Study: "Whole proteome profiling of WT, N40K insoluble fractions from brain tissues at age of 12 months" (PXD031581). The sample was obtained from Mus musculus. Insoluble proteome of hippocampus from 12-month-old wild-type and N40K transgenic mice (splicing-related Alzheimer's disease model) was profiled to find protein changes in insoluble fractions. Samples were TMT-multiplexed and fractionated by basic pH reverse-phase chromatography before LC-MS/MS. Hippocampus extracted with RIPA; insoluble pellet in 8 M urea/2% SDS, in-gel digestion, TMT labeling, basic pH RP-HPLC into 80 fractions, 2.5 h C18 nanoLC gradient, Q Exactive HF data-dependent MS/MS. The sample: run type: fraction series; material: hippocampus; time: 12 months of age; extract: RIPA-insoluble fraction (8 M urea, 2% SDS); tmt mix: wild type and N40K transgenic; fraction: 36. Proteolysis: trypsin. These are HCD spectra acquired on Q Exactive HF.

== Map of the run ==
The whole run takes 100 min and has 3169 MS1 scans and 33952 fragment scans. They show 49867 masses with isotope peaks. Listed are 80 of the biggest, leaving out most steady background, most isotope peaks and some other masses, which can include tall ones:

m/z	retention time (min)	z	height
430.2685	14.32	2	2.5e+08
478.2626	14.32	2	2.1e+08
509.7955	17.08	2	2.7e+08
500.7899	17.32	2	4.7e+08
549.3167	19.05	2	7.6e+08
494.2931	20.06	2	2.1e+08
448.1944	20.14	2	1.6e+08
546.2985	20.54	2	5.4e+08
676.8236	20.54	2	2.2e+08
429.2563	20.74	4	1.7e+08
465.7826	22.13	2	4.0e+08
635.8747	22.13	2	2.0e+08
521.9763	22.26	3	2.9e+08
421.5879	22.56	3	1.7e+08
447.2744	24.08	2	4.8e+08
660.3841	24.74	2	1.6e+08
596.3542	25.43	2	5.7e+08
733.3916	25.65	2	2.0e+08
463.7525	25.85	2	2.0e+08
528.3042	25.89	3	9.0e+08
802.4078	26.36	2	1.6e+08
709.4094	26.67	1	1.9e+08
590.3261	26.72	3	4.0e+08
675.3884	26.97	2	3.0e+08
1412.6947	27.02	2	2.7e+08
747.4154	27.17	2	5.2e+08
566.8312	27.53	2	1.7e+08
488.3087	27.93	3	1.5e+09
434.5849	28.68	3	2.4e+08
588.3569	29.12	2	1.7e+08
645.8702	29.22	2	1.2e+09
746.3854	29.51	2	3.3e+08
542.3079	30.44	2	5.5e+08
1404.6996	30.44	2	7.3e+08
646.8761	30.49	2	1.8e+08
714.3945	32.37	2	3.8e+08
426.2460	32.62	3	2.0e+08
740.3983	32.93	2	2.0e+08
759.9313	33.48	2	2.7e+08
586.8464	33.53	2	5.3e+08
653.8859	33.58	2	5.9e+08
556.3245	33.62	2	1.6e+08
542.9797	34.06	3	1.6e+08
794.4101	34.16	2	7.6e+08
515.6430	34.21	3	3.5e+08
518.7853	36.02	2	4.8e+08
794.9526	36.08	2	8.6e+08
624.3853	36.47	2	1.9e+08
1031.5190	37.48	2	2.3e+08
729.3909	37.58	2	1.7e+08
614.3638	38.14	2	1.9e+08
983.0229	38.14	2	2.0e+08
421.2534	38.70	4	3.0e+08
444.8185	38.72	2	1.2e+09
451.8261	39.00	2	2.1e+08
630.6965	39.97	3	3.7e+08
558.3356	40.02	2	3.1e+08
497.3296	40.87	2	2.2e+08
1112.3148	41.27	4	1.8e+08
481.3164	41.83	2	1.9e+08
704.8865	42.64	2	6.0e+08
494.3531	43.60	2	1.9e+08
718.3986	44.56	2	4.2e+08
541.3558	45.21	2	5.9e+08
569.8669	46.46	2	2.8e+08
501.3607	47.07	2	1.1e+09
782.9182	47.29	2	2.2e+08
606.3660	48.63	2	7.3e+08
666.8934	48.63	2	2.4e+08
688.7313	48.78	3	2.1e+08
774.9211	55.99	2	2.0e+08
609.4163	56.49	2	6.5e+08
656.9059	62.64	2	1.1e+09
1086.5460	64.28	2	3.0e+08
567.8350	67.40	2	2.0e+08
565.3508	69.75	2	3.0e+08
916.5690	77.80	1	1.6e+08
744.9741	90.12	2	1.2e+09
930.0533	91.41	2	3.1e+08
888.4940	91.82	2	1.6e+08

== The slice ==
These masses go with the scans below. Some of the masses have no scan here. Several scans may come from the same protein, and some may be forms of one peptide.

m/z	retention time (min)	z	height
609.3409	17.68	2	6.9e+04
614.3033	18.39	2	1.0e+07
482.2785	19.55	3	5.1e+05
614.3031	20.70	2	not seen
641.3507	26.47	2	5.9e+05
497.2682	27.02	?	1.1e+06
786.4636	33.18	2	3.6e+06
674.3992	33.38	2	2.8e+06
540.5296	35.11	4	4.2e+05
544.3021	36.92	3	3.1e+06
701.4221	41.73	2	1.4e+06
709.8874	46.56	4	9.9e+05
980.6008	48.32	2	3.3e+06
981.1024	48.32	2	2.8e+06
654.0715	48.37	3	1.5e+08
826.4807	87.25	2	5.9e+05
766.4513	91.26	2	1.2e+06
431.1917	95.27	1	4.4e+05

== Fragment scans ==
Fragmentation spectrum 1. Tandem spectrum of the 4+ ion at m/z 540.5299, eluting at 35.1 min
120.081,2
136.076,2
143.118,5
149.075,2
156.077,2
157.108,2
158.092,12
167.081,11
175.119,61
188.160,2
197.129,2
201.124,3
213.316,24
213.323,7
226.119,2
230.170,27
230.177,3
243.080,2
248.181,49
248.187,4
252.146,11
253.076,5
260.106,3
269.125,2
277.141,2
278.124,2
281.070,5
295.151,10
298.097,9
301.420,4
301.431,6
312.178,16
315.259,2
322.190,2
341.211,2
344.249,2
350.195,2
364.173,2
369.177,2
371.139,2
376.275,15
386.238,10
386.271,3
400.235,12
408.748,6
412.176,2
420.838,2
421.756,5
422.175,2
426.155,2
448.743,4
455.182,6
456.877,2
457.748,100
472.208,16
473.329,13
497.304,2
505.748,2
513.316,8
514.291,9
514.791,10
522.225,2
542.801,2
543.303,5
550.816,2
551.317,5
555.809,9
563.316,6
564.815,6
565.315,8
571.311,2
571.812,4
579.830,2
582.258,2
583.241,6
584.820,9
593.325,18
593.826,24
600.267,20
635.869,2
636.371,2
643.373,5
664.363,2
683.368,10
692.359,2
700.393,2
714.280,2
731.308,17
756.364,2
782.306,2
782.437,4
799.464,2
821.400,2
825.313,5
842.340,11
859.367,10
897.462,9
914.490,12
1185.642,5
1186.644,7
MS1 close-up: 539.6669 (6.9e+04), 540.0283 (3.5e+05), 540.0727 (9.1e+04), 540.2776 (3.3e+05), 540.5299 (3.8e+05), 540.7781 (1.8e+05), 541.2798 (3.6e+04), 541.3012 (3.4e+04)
Shortlist:
1) (tmt)-RQEGVDLTGIQMQC(cam)HR as its M+2 isotope (confidence 0.99)
From: SLIT and NTRK-like protein 3 (Slitrk3, Q810B9)
Assigned peaks: y1 = 175.119 | y2 = 312.178 | y3 = 472.208 | y4 = 600.267 | y5 = 731.308 | y6 = 859.367 | b1 = 386.271 | b3 = 643.373 | b3 2+ = 322.190 | b4 = 700.393 | b5 = 799.464 | b5 2+ = 400.235 | b6 = 914.490 | b6 2+ = 457.748 | b7 2+ = 514.291 | b8 2+ = 564.815 | b9 = 1185.642 | b9 2+ = 593.325 | y1-H2O = 157.108 | y1-NH3 = 158.092 | y2-NH3 = 295.151 | y3-NH3 = 455.182 | y4-H2O = 582.258 | y4-NH3 = 583.241 | y5-NH3 = 714.280 | y6-NH3 = 842.340 | b2-NH3 = 497.304 | b4-NH3 = 683.368 | b5-NH3 = 782.437 | b6-NH3 = 897.462 | b6-H2O 2+ = 448.743 | b8-H2O 2+ = 555.809 | int(QM) = 260.106 | int(C(cam)H) = 298.097 | int(QC(cam)H) = 426.155 | whole tag = 230.170 | b7 2+ iso1 = 514.791 | b8 2+ iso1 = 565.315 | b9 2+ iso1 = 593.826 | b9 iso1 = 1186.644

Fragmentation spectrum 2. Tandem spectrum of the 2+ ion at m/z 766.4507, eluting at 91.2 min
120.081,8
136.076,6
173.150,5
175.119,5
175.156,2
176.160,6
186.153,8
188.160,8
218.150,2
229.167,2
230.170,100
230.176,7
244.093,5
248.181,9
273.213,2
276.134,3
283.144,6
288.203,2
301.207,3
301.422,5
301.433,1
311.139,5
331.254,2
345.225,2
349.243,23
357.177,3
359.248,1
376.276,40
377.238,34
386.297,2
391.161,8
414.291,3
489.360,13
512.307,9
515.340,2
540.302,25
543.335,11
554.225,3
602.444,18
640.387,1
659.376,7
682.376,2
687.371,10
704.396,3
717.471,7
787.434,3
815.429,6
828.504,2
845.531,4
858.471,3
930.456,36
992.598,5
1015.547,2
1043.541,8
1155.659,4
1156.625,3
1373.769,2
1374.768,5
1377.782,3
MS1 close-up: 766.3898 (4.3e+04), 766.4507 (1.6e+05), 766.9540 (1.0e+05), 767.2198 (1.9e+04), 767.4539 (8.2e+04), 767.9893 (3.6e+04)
Shortlist:
1) (tmt)-FYFQDLIK(tmt) (confidence 0.99)
From: Calcium/calmodulin-dependent protein kinase kinase 2 (Camkk2, Q8C078)
Assigned peaks: y1 = 376.276 | y2 = 489.360 | y3 = 602.444 | y4 = 717.471 | y5 = 845.531 | y6 = 992.598 | y7 = 1155.659 | b1 = 377.238 | b2 = 540.302 | b3 = 687.371 | b4 = 815.429 | b5 = 930.456 | b6 = 1043.541 | b7 = 1156.625 | y1-NH3 = 359.248 | y5-NH3 = 828.504 | a1 = 349.243 | a2 = 512.307 | a3 = 659.376 | a4 = 787.434 | a6 = 1015.547 | int(QD) = 244.093 | int(FQ) = 276.134 | int(YF-CO) = 283.144 | int(YF) = 311.139 | int(QDL) = 357.177 | int(FQD) = 391.161 | int(YFQD) = 554.225 | immonium F = 120.081 | immonium Y = 136.076 | whole tag = 230.170

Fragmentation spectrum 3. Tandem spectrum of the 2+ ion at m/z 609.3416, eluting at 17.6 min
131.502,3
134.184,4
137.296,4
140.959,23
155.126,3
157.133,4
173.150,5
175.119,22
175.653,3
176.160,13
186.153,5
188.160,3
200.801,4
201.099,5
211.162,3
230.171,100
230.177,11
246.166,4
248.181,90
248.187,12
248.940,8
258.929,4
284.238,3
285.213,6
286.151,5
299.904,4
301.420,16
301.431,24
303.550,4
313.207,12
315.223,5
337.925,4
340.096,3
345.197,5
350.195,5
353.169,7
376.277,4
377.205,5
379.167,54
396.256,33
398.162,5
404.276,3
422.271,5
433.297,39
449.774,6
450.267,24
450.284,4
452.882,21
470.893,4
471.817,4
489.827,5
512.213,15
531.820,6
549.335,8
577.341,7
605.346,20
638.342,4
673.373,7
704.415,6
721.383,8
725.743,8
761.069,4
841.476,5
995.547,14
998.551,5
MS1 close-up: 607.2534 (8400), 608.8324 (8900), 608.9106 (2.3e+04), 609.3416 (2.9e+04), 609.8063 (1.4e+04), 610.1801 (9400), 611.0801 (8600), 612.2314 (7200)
Shortlist:
1) (tmt)-M(ox)HVGDGK(tmt) (confidence 0.90)
From: Metabotropic glutamate receptor 5 (Grm5, Q3UVX5) (or a close relative)
Assigned peaks: y1 = 376.277 | y2 = 433.297 | y4 = 605.346 | y5 = 704.415 | y6 = 841.476 | b1 = 377.205 | b2-CH4SO = 450.267 | b3-CH4SO = 549.335 | b5-CH4SO = 721.383 | p-CH4SO 2+ = 577.341 | whole tag = 230.171

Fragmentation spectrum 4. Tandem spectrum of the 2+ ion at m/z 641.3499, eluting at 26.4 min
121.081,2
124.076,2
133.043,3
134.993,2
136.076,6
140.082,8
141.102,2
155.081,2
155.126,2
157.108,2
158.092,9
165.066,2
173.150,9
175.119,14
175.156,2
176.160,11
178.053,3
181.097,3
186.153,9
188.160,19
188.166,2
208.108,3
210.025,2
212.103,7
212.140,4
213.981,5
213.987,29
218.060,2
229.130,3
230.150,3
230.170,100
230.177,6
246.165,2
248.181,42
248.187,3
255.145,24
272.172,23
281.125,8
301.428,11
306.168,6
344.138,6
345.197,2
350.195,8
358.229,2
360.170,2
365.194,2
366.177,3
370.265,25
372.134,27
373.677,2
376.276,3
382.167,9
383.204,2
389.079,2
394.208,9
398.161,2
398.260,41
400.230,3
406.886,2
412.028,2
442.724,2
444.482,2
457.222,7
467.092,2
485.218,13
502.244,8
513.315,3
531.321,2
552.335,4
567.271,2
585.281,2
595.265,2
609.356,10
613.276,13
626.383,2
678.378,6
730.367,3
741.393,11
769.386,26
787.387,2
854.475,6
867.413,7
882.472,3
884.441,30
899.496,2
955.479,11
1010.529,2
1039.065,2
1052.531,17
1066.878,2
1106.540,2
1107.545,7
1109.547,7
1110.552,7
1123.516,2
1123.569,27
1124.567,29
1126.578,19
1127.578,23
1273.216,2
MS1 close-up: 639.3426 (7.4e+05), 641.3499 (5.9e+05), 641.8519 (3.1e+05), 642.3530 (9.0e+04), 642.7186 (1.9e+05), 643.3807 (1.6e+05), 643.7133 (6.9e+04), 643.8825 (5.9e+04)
Shortlist:
1) (tmt)-PAPGGC(cam)IQPR (confidence 0.99)
From: Calcium/calmodulin-dependent protein kinase kinase 2 (Camkk2, Q8C078)
Assigned peaks: y1 = 175.119 | y2 = 272.172 | y3 = 400.230 | y4 = 513.315 | y6 = 730.367 | y7 = 787.387 | y8 = 884.441 | y8 2+ = 442.724 | y9 = 955.479 | b2 = 398.260 | b4 = 552.335 | b5 = 609.356 | b6 = 769.386 | b7 = 882.472 | b8 = 1010.529 | y1-H2O = 157.108 | y1-NH3 = 158.092 | y2-NH3 = 255.145 | y3-NH3 = 383.204 | y8-NH3 = 867.413 | a2 = 370.265 | a6 = 741.393 | a7 = 854.475 | int(PGG) = 212.103 | int(PGGC(cam)) = 372.134 | int(PGGC(cam)I) = 485.218 | int(PGGC(cam)IQ) = 613.276 | immonium C(cam) = 133.043 | whole tag = 230.170

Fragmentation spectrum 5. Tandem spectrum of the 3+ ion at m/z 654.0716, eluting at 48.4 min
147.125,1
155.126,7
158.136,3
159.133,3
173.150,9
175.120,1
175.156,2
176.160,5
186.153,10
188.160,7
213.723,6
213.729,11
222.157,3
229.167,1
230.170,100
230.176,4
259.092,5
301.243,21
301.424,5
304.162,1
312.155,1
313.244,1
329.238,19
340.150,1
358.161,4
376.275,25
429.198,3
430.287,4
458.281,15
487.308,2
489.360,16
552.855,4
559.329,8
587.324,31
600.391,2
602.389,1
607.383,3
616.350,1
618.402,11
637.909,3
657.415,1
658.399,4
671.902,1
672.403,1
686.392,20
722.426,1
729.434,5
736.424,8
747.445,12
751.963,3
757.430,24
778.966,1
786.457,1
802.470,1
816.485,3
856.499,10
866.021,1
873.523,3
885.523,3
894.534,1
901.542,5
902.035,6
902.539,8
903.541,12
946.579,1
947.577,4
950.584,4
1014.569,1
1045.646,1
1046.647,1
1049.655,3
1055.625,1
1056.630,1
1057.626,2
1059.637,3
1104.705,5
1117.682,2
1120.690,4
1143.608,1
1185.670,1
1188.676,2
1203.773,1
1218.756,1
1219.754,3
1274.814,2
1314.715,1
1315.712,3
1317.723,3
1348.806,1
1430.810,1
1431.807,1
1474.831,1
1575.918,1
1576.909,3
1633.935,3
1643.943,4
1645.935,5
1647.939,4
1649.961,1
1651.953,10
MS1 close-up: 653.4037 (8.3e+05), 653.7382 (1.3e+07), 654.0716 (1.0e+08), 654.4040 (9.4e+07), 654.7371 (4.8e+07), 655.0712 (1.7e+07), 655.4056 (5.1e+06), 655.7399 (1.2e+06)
Shortlist:
1) (tmt)-VEEVAVK(tmt)EEIK(tmt) (confidence 0.99)
From: Neurofilament medium polypeptide (Nefm, P08553)
Assigned peaks: y1 = 376.275 | y2 = 489.360 | y3 = 618.402 | y4 = 747.445 | y5 = 1104.705 | y5 2+ = 552.855 | y6 = 1203.773 | y6 2+ = 602.389 | y7 = 1274.814 | y7 2+ = 637.909 | y9 2+ = 751.963 | y10 2+ = 816.485 | b1 = 329.238 | b2 = 458.281 | b3 = 587.324 | b4 = 686.392 | b5 = 757.430 | b6 = 856.499 | b7 2+ = 607.383 | b8 2+ = 671.902 | b9 2+ = 736.424 | y3-H2O = 600.391 | y4-H2O = 729.434 | a1 = 301.243 | a2 = 430.287 | a3 = 559.329 | a4 = 658.399 | int(EE) = 259.092 | int(EEV-H2O) = 340.150 | int(EEV) = 358.161 | int(EEVA) = 429.198 | int(K(tmt)E) = 487.308 | int(K(tmt)EE) = 616.350 | int(AVK(tmt)E) = 657.415 | whole tag = 230.170 | b8 2+ iso1 = 672.403

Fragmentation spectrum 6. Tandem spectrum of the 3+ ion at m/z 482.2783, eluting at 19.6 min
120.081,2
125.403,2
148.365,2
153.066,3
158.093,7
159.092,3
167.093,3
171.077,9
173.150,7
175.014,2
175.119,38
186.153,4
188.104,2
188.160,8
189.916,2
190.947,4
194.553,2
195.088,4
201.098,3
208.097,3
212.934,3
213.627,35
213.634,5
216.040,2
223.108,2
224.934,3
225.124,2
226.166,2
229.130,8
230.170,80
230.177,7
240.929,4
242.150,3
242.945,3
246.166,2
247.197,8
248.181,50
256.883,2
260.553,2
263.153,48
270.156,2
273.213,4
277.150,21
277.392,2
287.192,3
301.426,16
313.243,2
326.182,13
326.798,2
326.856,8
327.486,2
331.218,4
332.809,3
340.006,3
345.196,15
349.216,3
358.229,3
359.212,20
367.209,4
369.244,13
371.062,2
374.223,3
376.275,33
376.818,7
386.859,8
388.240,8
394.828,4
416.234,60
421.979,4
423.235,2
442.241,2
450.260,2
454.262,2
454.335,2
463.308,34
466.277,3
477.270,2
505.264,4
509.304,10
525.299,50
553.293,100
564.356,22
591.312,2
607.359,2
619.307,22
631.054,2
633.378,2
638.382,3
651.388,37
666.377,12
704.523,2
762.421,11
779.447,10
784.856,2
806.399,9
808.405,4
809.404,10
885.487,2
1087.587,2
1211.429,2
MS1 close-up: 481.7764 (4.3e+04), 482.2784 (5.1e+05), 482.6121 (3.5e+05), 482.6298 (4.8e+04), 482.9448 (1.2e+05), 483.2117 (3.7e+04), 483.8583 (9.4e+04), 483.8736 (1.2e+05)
Shortlist:
1) (tmt)-EGHLQSTSK(tmt) (confidence 0.99)
From: Myosin phosphatase Rho-interacting protein (Mprip, Q5SWZ5)
Assigned peaks: y1 = 376.275 | y2 = 463.308 | y3 = 564.356 | y4 = 651.388 | y5 = 779.447 | b1 = 359.212 | b2 = 416.234 | b3 = 553.293 | b3 2+ = 277.150 | b4 = 666.377 | y4-H2O = 633.378 | y5-NH3 = 762.421 | a1 = 331.218 | a2 = 388.240 | a3 = 525.299 | a4 = 638.382 | int(GH-CO) = 167.093 | int(GH) = 195.088 | int(LQ) = 242.150 | whole tag = 230.170

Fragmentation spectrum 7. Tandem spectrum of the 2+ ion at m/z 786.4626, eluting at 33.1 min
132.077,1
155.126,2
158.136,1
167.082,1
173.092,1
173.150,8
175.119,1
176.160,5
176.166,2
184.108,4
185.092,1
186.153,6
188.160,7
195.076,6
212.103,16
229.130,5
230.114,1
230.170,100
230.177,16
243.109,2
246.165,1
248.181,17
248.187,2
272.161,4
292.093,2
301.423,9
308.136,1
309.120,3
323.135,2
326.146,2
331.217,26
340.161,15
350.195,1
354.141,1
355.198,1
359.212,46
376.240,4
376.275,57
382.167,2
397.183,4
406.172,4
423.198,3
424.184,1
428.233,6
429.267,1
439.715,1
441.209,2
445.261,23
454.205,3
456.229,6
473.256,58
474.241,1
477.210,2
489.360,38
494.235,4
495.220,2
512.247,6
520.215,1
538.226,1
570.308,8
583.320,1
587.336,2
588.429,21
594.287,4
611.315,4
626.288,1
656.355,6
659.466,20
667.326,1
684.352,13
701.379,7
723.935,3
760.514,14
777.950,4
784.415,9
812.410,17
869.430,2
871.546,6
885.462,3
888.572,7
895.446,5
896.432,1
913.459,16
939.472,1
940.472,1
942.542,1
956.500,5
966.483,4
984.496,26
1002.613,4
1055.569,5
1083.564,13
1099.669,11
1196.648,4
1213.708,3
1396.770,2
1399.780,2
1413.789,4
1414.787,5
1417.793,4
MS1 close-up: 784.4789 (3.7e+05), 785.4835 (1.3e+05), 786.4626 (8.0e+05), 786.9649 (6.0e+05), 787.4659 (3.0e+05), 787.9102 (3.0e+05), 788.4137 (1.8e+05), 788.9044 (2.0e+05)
Shortlist:
1) (tmt)-ENPNQTAVIK(tmt) (confidence 0.99)
From: Metabotropic glutamate receptor 5 (Grm5, Q3UVX5)
Assigned peaks: y1 = 376.275 | y2 = 489.360 | y3 = 588.429 | y4 = 659.466 | y5 = 760.514 | y6 = 888.572 | y7 = 1002.613 | y8 = 1099.669 | y9 = 1213.708 | b1 = 359.212 | b2 = 473.256 | b3 = 570.308 | b4 = 684.352 | b5 = 812.410 | b6 = 913.459 | b7 = 984.496 | b8 = 1083.564 | b9 = 1196.648 | y6-NH3 = 871.546 | b2-NH3 = 456.229 | b4-NH3 = 667.326 | b6-H2O = 895.446 | b6-NH3 = 896.432 | b7-H2O = 966.483 | a1 = 331.217 | a2 = 445.261 | a4 = 656.355 | a5 = 784.415 | a6 = 885.462 | a7 = 956.500 | a8 = 1055.569 | p-NH3 2+ = 777.950 | int(TA) = 173.092 | int(NP-CO) = 184.108 | int(NP) = 212.103 | int(QT) = 230.114 | int(NQ) = 243.109 | int(TAV) = 272.161 | int(NPN) = 326.146 | int(PNQ) = 340.161 | int(PNQT) = 441.209 | int(NPNQ) = 454.205 | int(PNQTA) = 512.247 | int(PNQTAV) = 611.315 | whole tag = 230.170

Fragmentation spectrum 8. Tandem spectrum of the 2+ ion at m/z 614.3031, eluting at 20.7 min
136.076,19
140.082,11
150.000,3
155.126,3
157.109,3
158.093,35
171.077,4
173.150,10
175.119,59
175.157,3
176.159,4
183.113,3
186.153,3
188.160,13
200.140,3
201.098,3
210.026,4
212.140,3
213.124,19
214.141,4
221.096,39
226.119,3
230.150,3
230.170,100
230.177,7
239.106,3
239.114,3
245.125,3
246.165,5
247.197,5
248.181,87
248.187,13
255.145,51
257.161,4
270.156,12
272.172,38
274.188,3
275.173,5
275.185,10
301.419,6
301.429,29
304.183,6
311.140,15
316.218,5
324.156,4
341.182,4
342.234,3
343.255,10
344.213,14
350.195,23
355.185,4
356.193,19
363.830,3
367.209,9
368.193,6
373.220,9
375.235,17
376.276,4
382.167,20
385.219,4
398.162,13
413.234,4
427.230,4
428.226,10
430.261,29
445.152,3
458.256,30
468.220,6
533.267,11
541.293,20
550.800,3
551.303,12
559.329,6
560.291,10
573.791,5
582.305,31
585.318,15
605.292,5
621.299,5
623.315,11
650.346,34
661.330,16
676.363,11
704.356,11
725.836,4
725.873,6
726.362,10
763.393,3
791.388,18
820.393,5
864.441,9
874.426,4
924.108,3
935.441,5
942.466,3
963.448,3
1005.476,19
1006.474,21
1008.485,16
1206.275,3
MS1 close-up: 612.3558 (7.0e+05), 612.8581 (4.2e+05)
Shortlist:
1) (tmt)-NNM(ox)YSTPR (confidence 0.99)
From: Glutamate receptor ionotropic, NMDA 2A (Grin2a, P35436)
Assigned peaks: y1 = 175.119 | y2 = 272.172 | y3 = 373.220 | y5 = 623.315 | b1 = 344.213 | b2 = 458.256 | b3 = 605.292 | y1-H2O = 157.109 | y1-NH3 = 158.093 | y2-NH3 = 255.145 | y3-NH3 = 356.193 | y7-CH4SO = 820.393 | b3-CH4SO = 541.293 | b4-CH4SO = 704.356 | b5-CH4SO = 791.388 | a1 = 316.218 | a2 = 430.261 | p-CH4SO 2+ = 582.305 | immonium Y = 136.076 | whole tag = 230.170

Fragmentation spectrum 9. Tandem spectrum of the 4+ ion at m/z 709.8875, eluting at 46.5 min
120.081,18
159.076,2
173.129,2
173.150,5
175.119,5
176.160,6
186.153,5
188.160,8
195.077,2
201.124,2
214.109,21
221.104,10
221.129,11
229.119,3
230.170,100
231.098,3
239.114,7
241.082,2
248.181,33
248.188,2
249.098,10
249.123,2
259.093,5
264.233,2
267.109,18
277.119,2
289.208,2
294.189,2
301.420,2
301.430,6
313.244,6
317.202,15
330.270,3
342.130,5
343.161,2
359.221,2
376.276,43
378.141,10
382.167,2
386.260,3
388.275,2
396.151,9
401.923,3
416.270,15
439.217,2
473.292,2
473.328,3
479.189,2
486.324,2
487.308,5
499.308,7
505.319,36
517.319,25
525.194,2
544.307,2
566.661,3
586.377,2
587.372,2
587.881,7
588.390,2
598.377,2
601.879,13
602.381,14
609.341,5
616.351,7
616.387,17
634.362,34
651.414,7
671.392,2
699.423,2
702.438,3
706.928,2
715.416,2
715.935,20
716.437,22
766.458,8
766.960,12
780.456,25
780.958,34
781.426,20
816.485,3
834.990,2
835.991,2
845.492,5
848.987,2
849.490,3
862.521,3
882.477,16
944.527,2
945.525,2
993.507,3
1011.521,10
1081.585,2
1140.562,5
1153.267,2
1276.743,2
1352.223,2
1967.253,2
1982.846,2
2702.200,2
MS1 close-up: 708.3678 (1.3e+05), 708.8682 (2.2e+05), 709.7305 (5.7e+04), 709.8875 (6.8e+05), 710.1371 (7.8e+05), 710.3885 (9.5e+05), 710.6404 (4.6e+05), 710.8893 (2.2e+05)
Shortlist:
1) (tmt)-SVTVTQK(tmt)VEEHEETFEEK(tmt) (confidence 0.99)
From: Neurofilament medium polypeptide (Nefm, P08553)
Assigned peaks: y1 = 376.276 | y2 = 505.319 | y3 = 634.362 | y4 = 781.426 | y5 = 882.477 | y6 = 1011.521 | y7 = 1140.562 | b1 = 317.202 | b2 = 416.270 | b3 = 517.319 | b4 = 616.387 | b6 = 845.492 | b7 2+ = 601.879 | b8 2+ = 651.414 | b9 2+ = 715.935 | b10 2+ = 780.456 | b11 2+ = 848.987 | b12 3+ = 609.341 | y2-H2O = 487.308 | y3-H2O = 616.351 | y6-H2O = 993.507 | b3-H2O = 499.308 | b4-H2O = 598.377 | b5-H2O = 699.423 | b9-H2O 2+ = 706.928 | a1 = 289.208 | a2 = 388.275 | a4 = 588.390 | int(VT-CO) = 173.129 | int(VT) = 201.124 | int(TF-CO) = 221.129 | int(VE) = 229.119 | int(ET) = 231.098 | int(EH-CO) = 239.114 | int(EE-H2O) = 241.082 | int(EH-H2O) = 249.098 | int(TF) = 249.123 | int(EE) = 259.093 | int(EH) = 267.109 | int(FE) = 277.119 | int(EEH-H2O) = 378.141 | int(EEH) = 396.151 | int(QK(tmt)) = 486.324 | int(EEHE) = 525.194 | int(K(tmt)VE) = 586.377 | int(TQK(tmt)) = 587.372 | int(K(tmt)VEE) = 715.416 | immonium F = 120.081 | whole tag = 230.170 | b7 2+ iso1 = 602.381 | b9 2+ iso1 = 716.437 | b10 2+ iso1 = 780.958 | b11 2+ iso1 = 849.490

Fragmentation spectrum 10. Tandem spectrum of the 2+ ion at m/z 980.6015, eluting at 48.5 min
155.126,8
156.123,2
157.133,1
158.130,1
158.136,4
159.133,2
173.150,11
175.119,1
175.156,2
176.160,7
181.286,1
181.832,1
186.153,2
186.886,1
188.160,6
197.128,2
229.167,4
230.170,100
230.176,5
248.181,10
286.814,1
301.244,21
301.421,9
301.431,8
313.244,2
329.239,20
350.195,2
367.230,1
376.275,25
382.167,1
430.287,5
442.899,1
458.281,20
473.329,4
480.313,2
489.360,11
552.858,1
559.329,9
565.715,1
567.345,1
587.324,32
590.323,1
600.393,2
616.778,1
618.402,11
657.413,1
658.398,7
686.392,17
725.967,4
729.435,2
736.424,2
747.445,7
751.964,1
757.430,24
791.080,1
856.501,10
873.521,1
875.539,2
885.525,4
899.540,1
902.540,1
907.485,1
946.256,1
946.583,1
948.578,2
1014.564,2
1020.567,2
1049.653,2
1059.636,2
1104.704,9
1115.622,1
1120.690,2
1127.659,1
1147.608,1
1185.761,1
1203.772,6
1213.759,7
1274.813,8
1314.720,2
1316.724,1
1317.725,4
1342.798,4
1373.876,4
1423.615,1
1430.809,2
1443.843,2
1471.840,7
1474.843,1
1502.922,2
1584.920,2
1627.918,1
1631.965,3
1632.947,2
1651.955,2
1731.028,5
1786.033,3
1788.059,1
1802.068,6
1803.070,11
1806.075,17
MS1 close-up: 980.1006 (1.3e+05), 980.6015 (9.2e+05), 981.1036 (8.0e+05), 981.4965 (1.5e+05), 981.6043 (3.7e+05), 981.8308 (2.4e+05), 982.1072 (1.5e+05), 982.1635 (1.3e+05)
The same neutral mass as scan 5, at another charge and at about the same time. Shared peaks include scan 5's y2, y3, y4, y5, y5 2+, y6, y7 and y9 2+.
Shortlist:
1) (tmt)-VEEVAVK(tmt)EEIK(tmt) (confidence 0.99)
From: Neurofilament medium polypeptide (Nefm, P08553)
Assigned peaks: y1 = 376.275 | y2 = 489.360 | y3 = 618.402 | y4 = 747.445 | y5 = 1104.704 | y5 2+ = 552.858 | y6 = 1203.772 | y7 = 1274.813 | y8 = 1373.876 | y9 = 1502.922 | y9 2+ = 751.964 | y10 = 1631.965 | b1 = 329.239 | b2 = 458.281 | b3 = 587.324 | b4 = 686.392 | b5 = 757.430 | b6 = 856.501 | b7 = 1213.759 | b8 = 1342.798 | b9 = 1471.840 | b9 2+ = 736.424 | b10 = 1584.920 | y3-H2O = 600.393 | y4-H2O = 729.435 | y6-H2O = 1185.761 | a1 = 301.244 | a2 = 430.287 | a3 = 559.329 | a4 = 658.398 | a9 = 1443.843 | int(AVK(tmt)E) = 657.413 | whole tag = 230.170

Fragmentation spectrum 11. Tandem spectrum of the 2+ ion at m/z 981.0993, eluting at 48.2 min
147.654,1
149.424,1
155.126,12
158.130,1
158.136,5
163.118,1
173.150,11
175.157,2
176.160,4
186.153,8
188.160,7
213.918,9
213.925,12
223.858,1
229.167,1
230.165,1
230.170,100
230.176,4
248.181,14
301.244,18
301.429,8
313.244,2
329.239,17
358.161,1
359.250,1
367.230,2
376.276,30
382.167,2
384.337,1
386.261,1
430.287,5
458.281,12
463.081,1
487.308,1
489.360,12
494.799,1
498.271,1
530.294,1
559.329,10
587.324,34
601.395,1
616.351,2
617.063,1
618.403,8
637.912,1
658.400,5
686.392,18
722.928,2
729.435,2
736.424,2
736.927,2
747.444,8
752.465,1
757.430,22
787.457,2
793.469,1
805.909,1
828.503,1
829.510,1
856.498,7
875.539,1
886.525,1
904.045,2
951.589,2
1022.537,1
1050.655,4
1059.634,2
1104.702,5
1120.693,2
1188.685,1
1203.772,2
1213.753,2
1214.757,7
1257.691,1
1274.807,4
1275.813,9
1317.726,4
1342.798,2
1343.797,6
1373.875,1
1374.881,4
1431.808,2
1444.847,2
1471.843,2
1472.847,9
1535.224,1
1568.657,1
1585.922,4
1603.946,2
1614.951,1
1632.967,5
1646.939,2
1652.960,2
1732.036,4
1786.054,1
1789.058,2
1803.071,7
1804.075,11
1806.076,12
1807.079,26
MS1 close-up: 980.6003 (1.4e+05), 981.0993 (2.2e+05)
Shortlist:
1) (tmt)-VEEVAVK(tmt)EEIK(tmt) as its M+1 isotope (confidence 0.99)
From: Neurofilament medium polypeptide (Nefm, P08553)
Assigned peaks: y1 = 376.276 | y2 = 489.360 | y3 = 618.403 | y4 = 747.444 | y5 = 1104.702 | y6 = 1203.772 | y7 = 1274.807 | y7 2+ = 637.912 | y8 = 1373.875 | b1 = 329.239 | b2 = 458.281 | b3 = 587.324 | b4 = 686.392 | b5 = 757.430 | b6 = 856.498 | b7 = 1213.753 | b8 = 1342.798 | b9 = 1471.843 | b9 2+ = 736.424 | y1-NH3 = 359.250 | y4-H2O = 729.435 | a1 = 301.244 | a2 = 430.287 | a3 = 559.329 | a4 = 658.400 | a6 = 828.503 | int(EEV) = 358.161 | int(K(tmt)EE) = 616.351 | whole tag = 230.170 | b9 2+ iso1 = 736.927 | a6 iso1 = 829.510 | b7 iso1 = 1214.757 | y7 iso1 = 1275.813 | b8 iso1 = 1343.797 | y8 iso1 = 1374.881 | b9 iso1 = 1472.847

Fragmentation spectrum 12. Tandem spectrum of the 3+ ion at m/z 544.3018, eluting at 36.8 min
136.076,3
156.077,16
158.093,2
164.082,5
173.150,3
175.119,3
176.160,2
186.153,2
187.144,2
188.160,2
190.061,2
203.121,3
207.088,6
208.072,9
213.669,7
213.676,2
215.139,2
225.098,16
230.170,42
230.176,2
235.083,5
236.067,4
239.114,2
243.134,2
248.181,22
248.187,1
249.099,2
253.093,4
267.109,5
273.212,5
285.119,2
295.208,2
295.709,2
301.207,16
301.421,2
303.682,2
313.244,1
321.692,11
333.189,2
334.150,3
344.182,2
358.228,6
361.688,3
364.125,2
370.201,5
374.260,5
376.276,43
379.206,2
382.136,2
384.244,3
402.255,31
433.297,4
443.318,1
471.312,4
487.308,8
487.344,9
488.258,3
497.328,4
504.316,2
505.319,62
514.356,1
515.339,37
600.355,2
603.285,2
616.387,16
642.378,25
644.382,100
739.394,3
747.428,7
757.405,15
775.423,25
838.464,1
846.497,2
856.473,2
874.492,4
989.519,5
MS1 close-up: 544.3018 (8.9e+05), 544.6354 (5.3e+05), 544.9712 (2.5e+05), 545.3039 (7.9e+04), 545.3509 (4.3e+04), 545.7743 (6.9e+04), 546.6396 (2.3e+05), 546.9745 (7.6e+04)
Shortlist:
1) (tmt)-ATLEMVN(deam)HEK(tmt) (confidence 0.99)
From: Neurofilament medium polypeptide (Nefm, P08553)
Assigned peaks: y1 = 376.276 | y2 = 505.319 | y3 = 642.378 | y3 2+ = 321.692 | y4 = 757.405 | y4 2+ = 379.206 | y5 = 856.473 | b1 = 301.207 | b2 = 402.255 | b3 = 515.339 | b4 = 644.382 | b5 = 775.423 | b6 = 874.492 | b7 = 989.519 | y2-H2O = 487.308 | y4-H2O = 739.394 | y4-H2O 2+ = 370.201 | y5-H2O = 838.464 | b2-H2O = 384.244 | b3-H2O = 497.328 | a1 = 273.212 | a2 = 374.260 | a3 = 487.344 | a4 = 616.387 | a5 = 747.428 | a6 = 846.497 | int(TL-CO) = 187.144 | int(TL) = 215.139 | int(N(deam)H-CO) = 225.098 | int(HE-CO) = 239.114 | int(LE) = 243.134 | int(HE-H2O) = 249.099 | int(N(deam)H) = 253.093 | int(HE) = 267.109 | int(TLE) = 344.182 | int(N(deam)HE-H2O) = 364.125 | int(N(deam)HE) = 382.136 | whole tag = 230.170

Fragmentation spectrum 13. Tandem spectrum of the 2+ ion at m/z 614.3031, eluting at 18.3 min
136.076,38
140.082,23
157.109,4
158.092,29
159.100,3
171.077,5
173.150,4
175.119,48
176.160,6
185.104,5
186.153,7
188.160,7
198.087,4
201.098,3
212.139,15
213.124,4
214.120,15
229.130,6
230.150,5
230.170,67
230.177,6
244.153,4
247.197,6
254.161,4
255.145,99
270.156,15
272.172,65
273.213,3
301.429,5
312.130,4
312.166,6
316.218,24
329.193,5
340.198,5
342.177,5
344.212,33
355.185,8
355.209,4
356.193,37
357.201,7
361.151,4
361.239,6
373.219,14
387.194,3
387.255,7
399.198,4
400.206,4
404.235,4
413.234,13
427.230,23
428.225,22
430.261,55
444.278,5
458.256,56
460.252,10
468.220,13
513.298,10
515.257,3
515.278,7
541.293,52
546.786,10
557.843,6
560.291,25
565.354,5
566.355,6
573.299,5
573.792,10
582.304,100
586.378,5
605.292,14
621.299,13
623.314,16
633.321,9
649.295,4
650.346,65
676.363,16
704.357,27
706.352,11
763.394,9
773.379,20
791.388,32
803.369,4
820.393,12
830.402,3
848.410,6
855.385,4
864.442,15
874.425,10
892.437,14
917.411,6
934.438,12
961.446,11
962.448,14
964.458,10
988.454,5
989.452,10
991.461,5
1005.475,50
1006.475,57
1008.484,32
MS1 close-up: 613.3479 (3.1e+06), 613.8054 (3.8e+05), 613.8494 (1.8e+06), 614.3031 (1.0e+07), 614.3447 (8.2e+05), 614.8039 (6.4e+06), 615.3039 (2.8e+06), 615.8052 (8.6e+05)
The same precursor as scan 8, but 2 min earlier. The peaks in common include scan 8's b1, b2, b3, y1, y2, y3 and y5.
Shortlist:
1) (tmt)-NNM(ox)YSTPR (confidence 0.99)
From: Glutamate receptor ionotropic, NMDA 2A (Grin2a, P35436)
Assigned peaks: y1 = 175.119 | y2 = 272.172 | y3 = 373.219 | y4 = 460.252 | y5 = 623.314 | b1 = 344.212 | b2 = 458.256 | b3 = 605.292 | b5 = 855.385 | y1-H2O = 157.109 | y1-NH3 = 158.092 | y2-H2O = 254.161 | y2-NH3 = 255.145 | y3-H2O = 355.209 | y3-NH3 = 356.193 | y6-CH4SO = 706.352 | y7-CH4SO = 820.393 | b3-CH4SO = 541.293 | b4-CH4SO = 704.357 | b5-CH4SO = 791.388 | b6-CH4SO = 892.437 | a1 = 316.218 | a2 = 430.261 | p-CH4SO 2+ = 582.304 | immonium Y = 136.076 | whole tag = 230.170

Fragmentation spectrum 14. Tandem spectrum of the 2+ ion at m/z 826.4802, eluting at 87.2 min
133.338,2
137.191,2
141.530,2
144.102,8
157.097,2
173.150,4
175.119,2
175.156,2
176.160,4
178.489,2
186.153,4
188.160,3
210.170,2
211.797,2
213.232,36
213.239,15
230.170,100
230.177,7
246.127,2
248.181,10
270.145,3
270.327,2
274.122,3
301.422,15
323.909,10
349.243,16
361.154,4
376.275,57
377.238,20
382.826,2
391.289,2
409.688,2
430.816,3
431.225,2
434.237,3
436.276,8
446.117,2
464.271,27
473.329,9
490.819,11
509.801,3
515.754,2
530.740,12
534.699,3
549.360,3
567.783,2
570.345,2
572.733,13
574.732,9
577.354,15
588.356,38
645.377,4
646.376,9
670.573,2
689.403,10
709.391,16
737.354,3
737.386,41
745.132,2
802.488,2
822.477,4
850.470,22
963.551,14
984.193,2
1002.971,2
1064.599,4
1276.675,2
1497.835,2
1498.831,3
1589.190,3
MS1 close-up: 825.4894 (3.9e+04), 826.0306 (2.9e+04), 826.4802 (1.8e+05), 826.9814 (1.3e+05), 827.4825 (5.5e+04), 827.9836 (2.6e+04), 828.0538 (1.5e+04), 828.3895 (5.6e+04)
Shortlist:
1) (tmt)-FSLC(cam)ILTPDK(tmt) (confidence 0.99)
From: Myosin phosphatase Rho-interacting protein (Mprip, Q5SWZ5)
Assigned peaks: y1 = 376.275 | y3 = 588.356 | y4 = 689.403 | y5 = 802.488 | b1 = 377.238 | b2 = 464.271 | b3 = 577.354 | b4 = 737.386 | b5 = 850.470 | b6 = 963.551 | b7 = 1064.599 | b9 = 1276.675 | y3-H2O = 570.345 | a1 = 349.243 | a2 = 436.276 | a3 = 549.360 | a4 = 709.391 | a5 = 822.477 | int(LC(cam)-CO) = 246.127 | int(LC(cam)) = 274.122 | int(SLC(cam)) = 361.154 | whole tag = 230.170

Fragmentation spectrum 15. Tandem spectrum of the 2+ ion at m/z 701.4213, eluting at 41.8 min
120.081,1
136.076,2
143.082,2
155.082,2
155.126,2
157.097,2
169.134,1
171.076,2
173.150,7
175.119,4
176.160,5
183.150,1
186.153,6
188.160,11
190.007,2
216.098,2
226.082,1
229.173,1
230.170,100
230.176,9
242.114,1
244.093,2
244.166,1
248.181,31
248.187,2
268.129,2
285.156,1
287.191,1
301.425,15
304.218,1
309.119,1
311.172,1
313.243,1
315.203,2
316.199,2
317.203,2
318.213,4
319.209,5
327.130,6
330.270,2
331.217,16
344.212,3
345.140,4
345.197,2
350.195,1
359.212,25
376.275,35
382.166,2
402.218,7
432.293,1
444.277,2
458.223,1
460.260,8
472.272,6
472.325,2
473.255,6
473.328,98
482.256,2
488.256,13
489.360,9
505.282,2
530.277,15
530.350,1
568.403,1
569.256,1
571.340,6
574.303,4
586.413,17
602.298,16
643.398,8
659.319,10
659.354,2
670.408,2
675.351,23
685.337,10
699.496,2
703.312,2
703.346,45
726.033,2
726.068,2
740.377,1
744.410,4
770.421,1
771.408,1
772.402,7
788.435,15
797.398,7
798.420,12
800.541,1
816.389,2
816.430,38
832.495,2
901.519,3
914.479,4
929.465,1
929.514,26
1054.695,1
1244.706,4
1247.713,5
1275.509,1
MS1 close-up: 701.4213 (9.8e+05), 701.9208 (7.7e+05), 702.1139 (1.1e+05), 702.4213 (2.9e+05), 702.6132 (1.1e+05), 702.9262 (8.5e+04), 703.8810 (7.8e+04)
Shortlist:
1) (tmt)-EENTILPK(tmt) (confidence 0.99)
From: Myosin phosphatase Rho-interacting protein (Mprip, Q5SWZ5)
Assigned peaks: y1 = 376.275 | y2 = 473.328 | y3 = 586.413 | y4 = 699.496 | y5 = 800.541 | b1 = 359.212 | b2 = 488.256 | b3 = 602.298 | b4 = 703.346 | b5 = 816.430 | b6 = 929.514 | y3-H2O = 568.403 | b4-H2O = 685.337 | b5-H2O = 798.420 | a1 = 331.217 | a2 = 460.260 | a3 = 574.303 | a4 = 675.351 | a5 = 788.435 | a6 = 901.519 | int(NT) = 216.098 | int(EN-H2O) = 226.082 | int(EN) = 244.093 | int(ENT-H2O) = 327.130 | int(ENT) = 345.140 | int(ENTI) = 458.223 | whole tag = 230.170
Likely co-fragmented peptide: (tmt)-NQVVEDLK(tmt), 2+, precursor 701.92. Ions: b2 = 472.272 | y2 = 489.360 | b3 = 571.340 | b4 = 670.408 | y5 = 832.495 | b6 = 914.479

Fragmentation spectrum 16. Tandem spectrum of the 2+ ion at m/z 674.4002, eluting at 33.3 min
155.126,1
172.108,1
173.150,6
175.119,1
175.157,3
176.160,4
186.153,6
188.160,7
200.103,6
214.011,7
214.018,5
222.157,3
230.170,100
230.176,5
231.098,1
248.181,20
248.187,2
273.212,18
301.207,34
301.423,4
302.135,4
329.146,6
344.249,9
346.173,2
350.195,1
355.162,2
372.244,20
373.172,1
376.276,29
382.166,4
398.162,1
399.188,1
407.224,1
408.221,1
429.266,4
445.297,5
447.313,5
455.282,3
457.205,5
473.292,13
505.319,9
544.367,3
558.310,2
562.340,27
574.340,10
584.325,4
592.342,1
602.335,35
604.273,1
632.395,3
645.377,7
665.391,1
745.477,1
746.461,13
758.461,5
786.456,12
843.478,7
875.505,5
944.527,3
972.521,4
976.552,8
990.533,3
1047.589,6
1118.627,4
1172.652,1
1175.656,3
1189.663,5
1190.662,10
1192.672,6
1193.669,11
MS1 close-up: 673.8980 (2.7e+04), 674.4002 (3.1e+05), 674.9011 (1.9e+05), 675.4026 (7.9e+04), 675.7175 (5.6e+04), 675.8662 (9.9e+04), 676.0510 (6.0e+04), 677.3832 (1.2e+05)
Shortlist:
1) (tmt)-AATEALGEK(tmt) (confidence 0.99)
From: Myosin phosphatase Rho-interacting protein (Mprip, Q5SWZ5)
Assigned peaks: y1 = 376.276 | y2 = 505.319 | y3 = 562.340 | y5 = 746.461 | y6 = 875.505 | y7 = 976.552 | y8 = 1047.589 | b1 = 301.207 | b2 = 372.244 | b3 = 473.292 | b4 = 602.335 | b6 = 786.456 | b7 = 843.478 | b8 = 972.521 | b3-H2O = 455.282 | b4-H2O = 584.325 | a1 = 273.212 | a2 = 344.249 | a3 = 445.297 | a4 = 574.340 | a6 = 758.461 | a8 = 944.527 | p-H2O 2+ = 665.391 | int(TE) = 231.098 | int(ATE) = 302.135 | int(ATEA) = 373.172 | whole tag = 230.170

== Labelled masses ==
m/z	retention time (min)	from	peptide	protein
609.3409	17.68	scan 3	(tmt)-M(ox)HVGDGK(tmt)	Grm5 (or a close relative)
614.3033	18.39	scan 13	(tmt)-NNM(ox)YSTPR	Grin2a
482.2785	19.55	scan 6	(tmt)-EGHLQSTSK(tmt)	Mprip
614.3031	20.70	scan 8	(tmt)-NNM(ox)YSTPR	Grin2a
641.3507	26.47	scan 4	(tmt)-PAPGGC(cam)IQPR	Camkk2
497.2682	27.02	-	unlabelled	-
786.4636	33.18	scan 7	(tmt)-ENPNQTAVIK(tmt)	Grm5
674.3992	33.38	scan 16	(tmt)-AATEALGEK(tmt)	Mprip
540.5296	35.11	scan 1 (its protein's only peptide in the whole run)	(tmt)-RQEGVDLTGIQMQC(cam)HR as its M+2 isotope	Slitrk3 (rests on one peptide)
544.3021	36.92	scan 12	(tmt)-ATLEMVN(deam)HEK(tmt)	Nefm
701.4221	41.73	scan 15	(tmt)-EENTILPK(tmt)	Mprip
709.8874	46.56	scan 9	(tmt)-SVTVTQK(tmt)VEEHEETFEEK(tmt)	Nefm
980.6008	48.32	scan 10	(tmt)-VEEVAVK(tmt)EEIK(tmt)	Nefm
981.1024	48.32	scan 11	(tmt)-VEEVAVK(tmt)EEIK(tmt) as its M+1 isotope	Nefm
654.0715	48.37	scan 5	(tmt)-VEEVAVK(tmt)EEIK(tmt)	Nefm
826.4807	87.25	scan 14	(tmt)-FSLC(cam)ILTPDK(tmt)	Mprip
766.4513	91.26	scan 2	(tmt)-FYFQDLIK(tmt)	Camkk2
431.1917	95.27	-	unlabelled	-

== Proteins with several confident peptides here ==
- Scans 2 and 4: 2 peptides of Calcium/calmodulin-dependent protein kinase kinase 2 (Camkk2, Q8C078). These scans cover residues 218-227 and 291-298 of its 588 residues.
- Scans 3 and 7: 2 peptides of Metabotropic glutamate receptor 5 (Grm5, Q3UVX5). These scans cover residues 844-850 and 940-949 of its 1203 residues. 1 of the peptides could also come from a close relative.
- Scans 5, 9, 10, 11 and 12: 3 peptides of Neurofilament medium polypeptide (Nefm, P08553). These scans cover residues 157-166, 586-596 and 808-825 of its 848 residues.
- Scans 6, 14, 15 and 16: 4 peptides of Myosin phosphatase Rho-interacting protein (Mprip, Q5SWZ5). These scans cover residues 117-126, 1127-1134, 1142-1150 and 2199-2207 of its 2269 residues.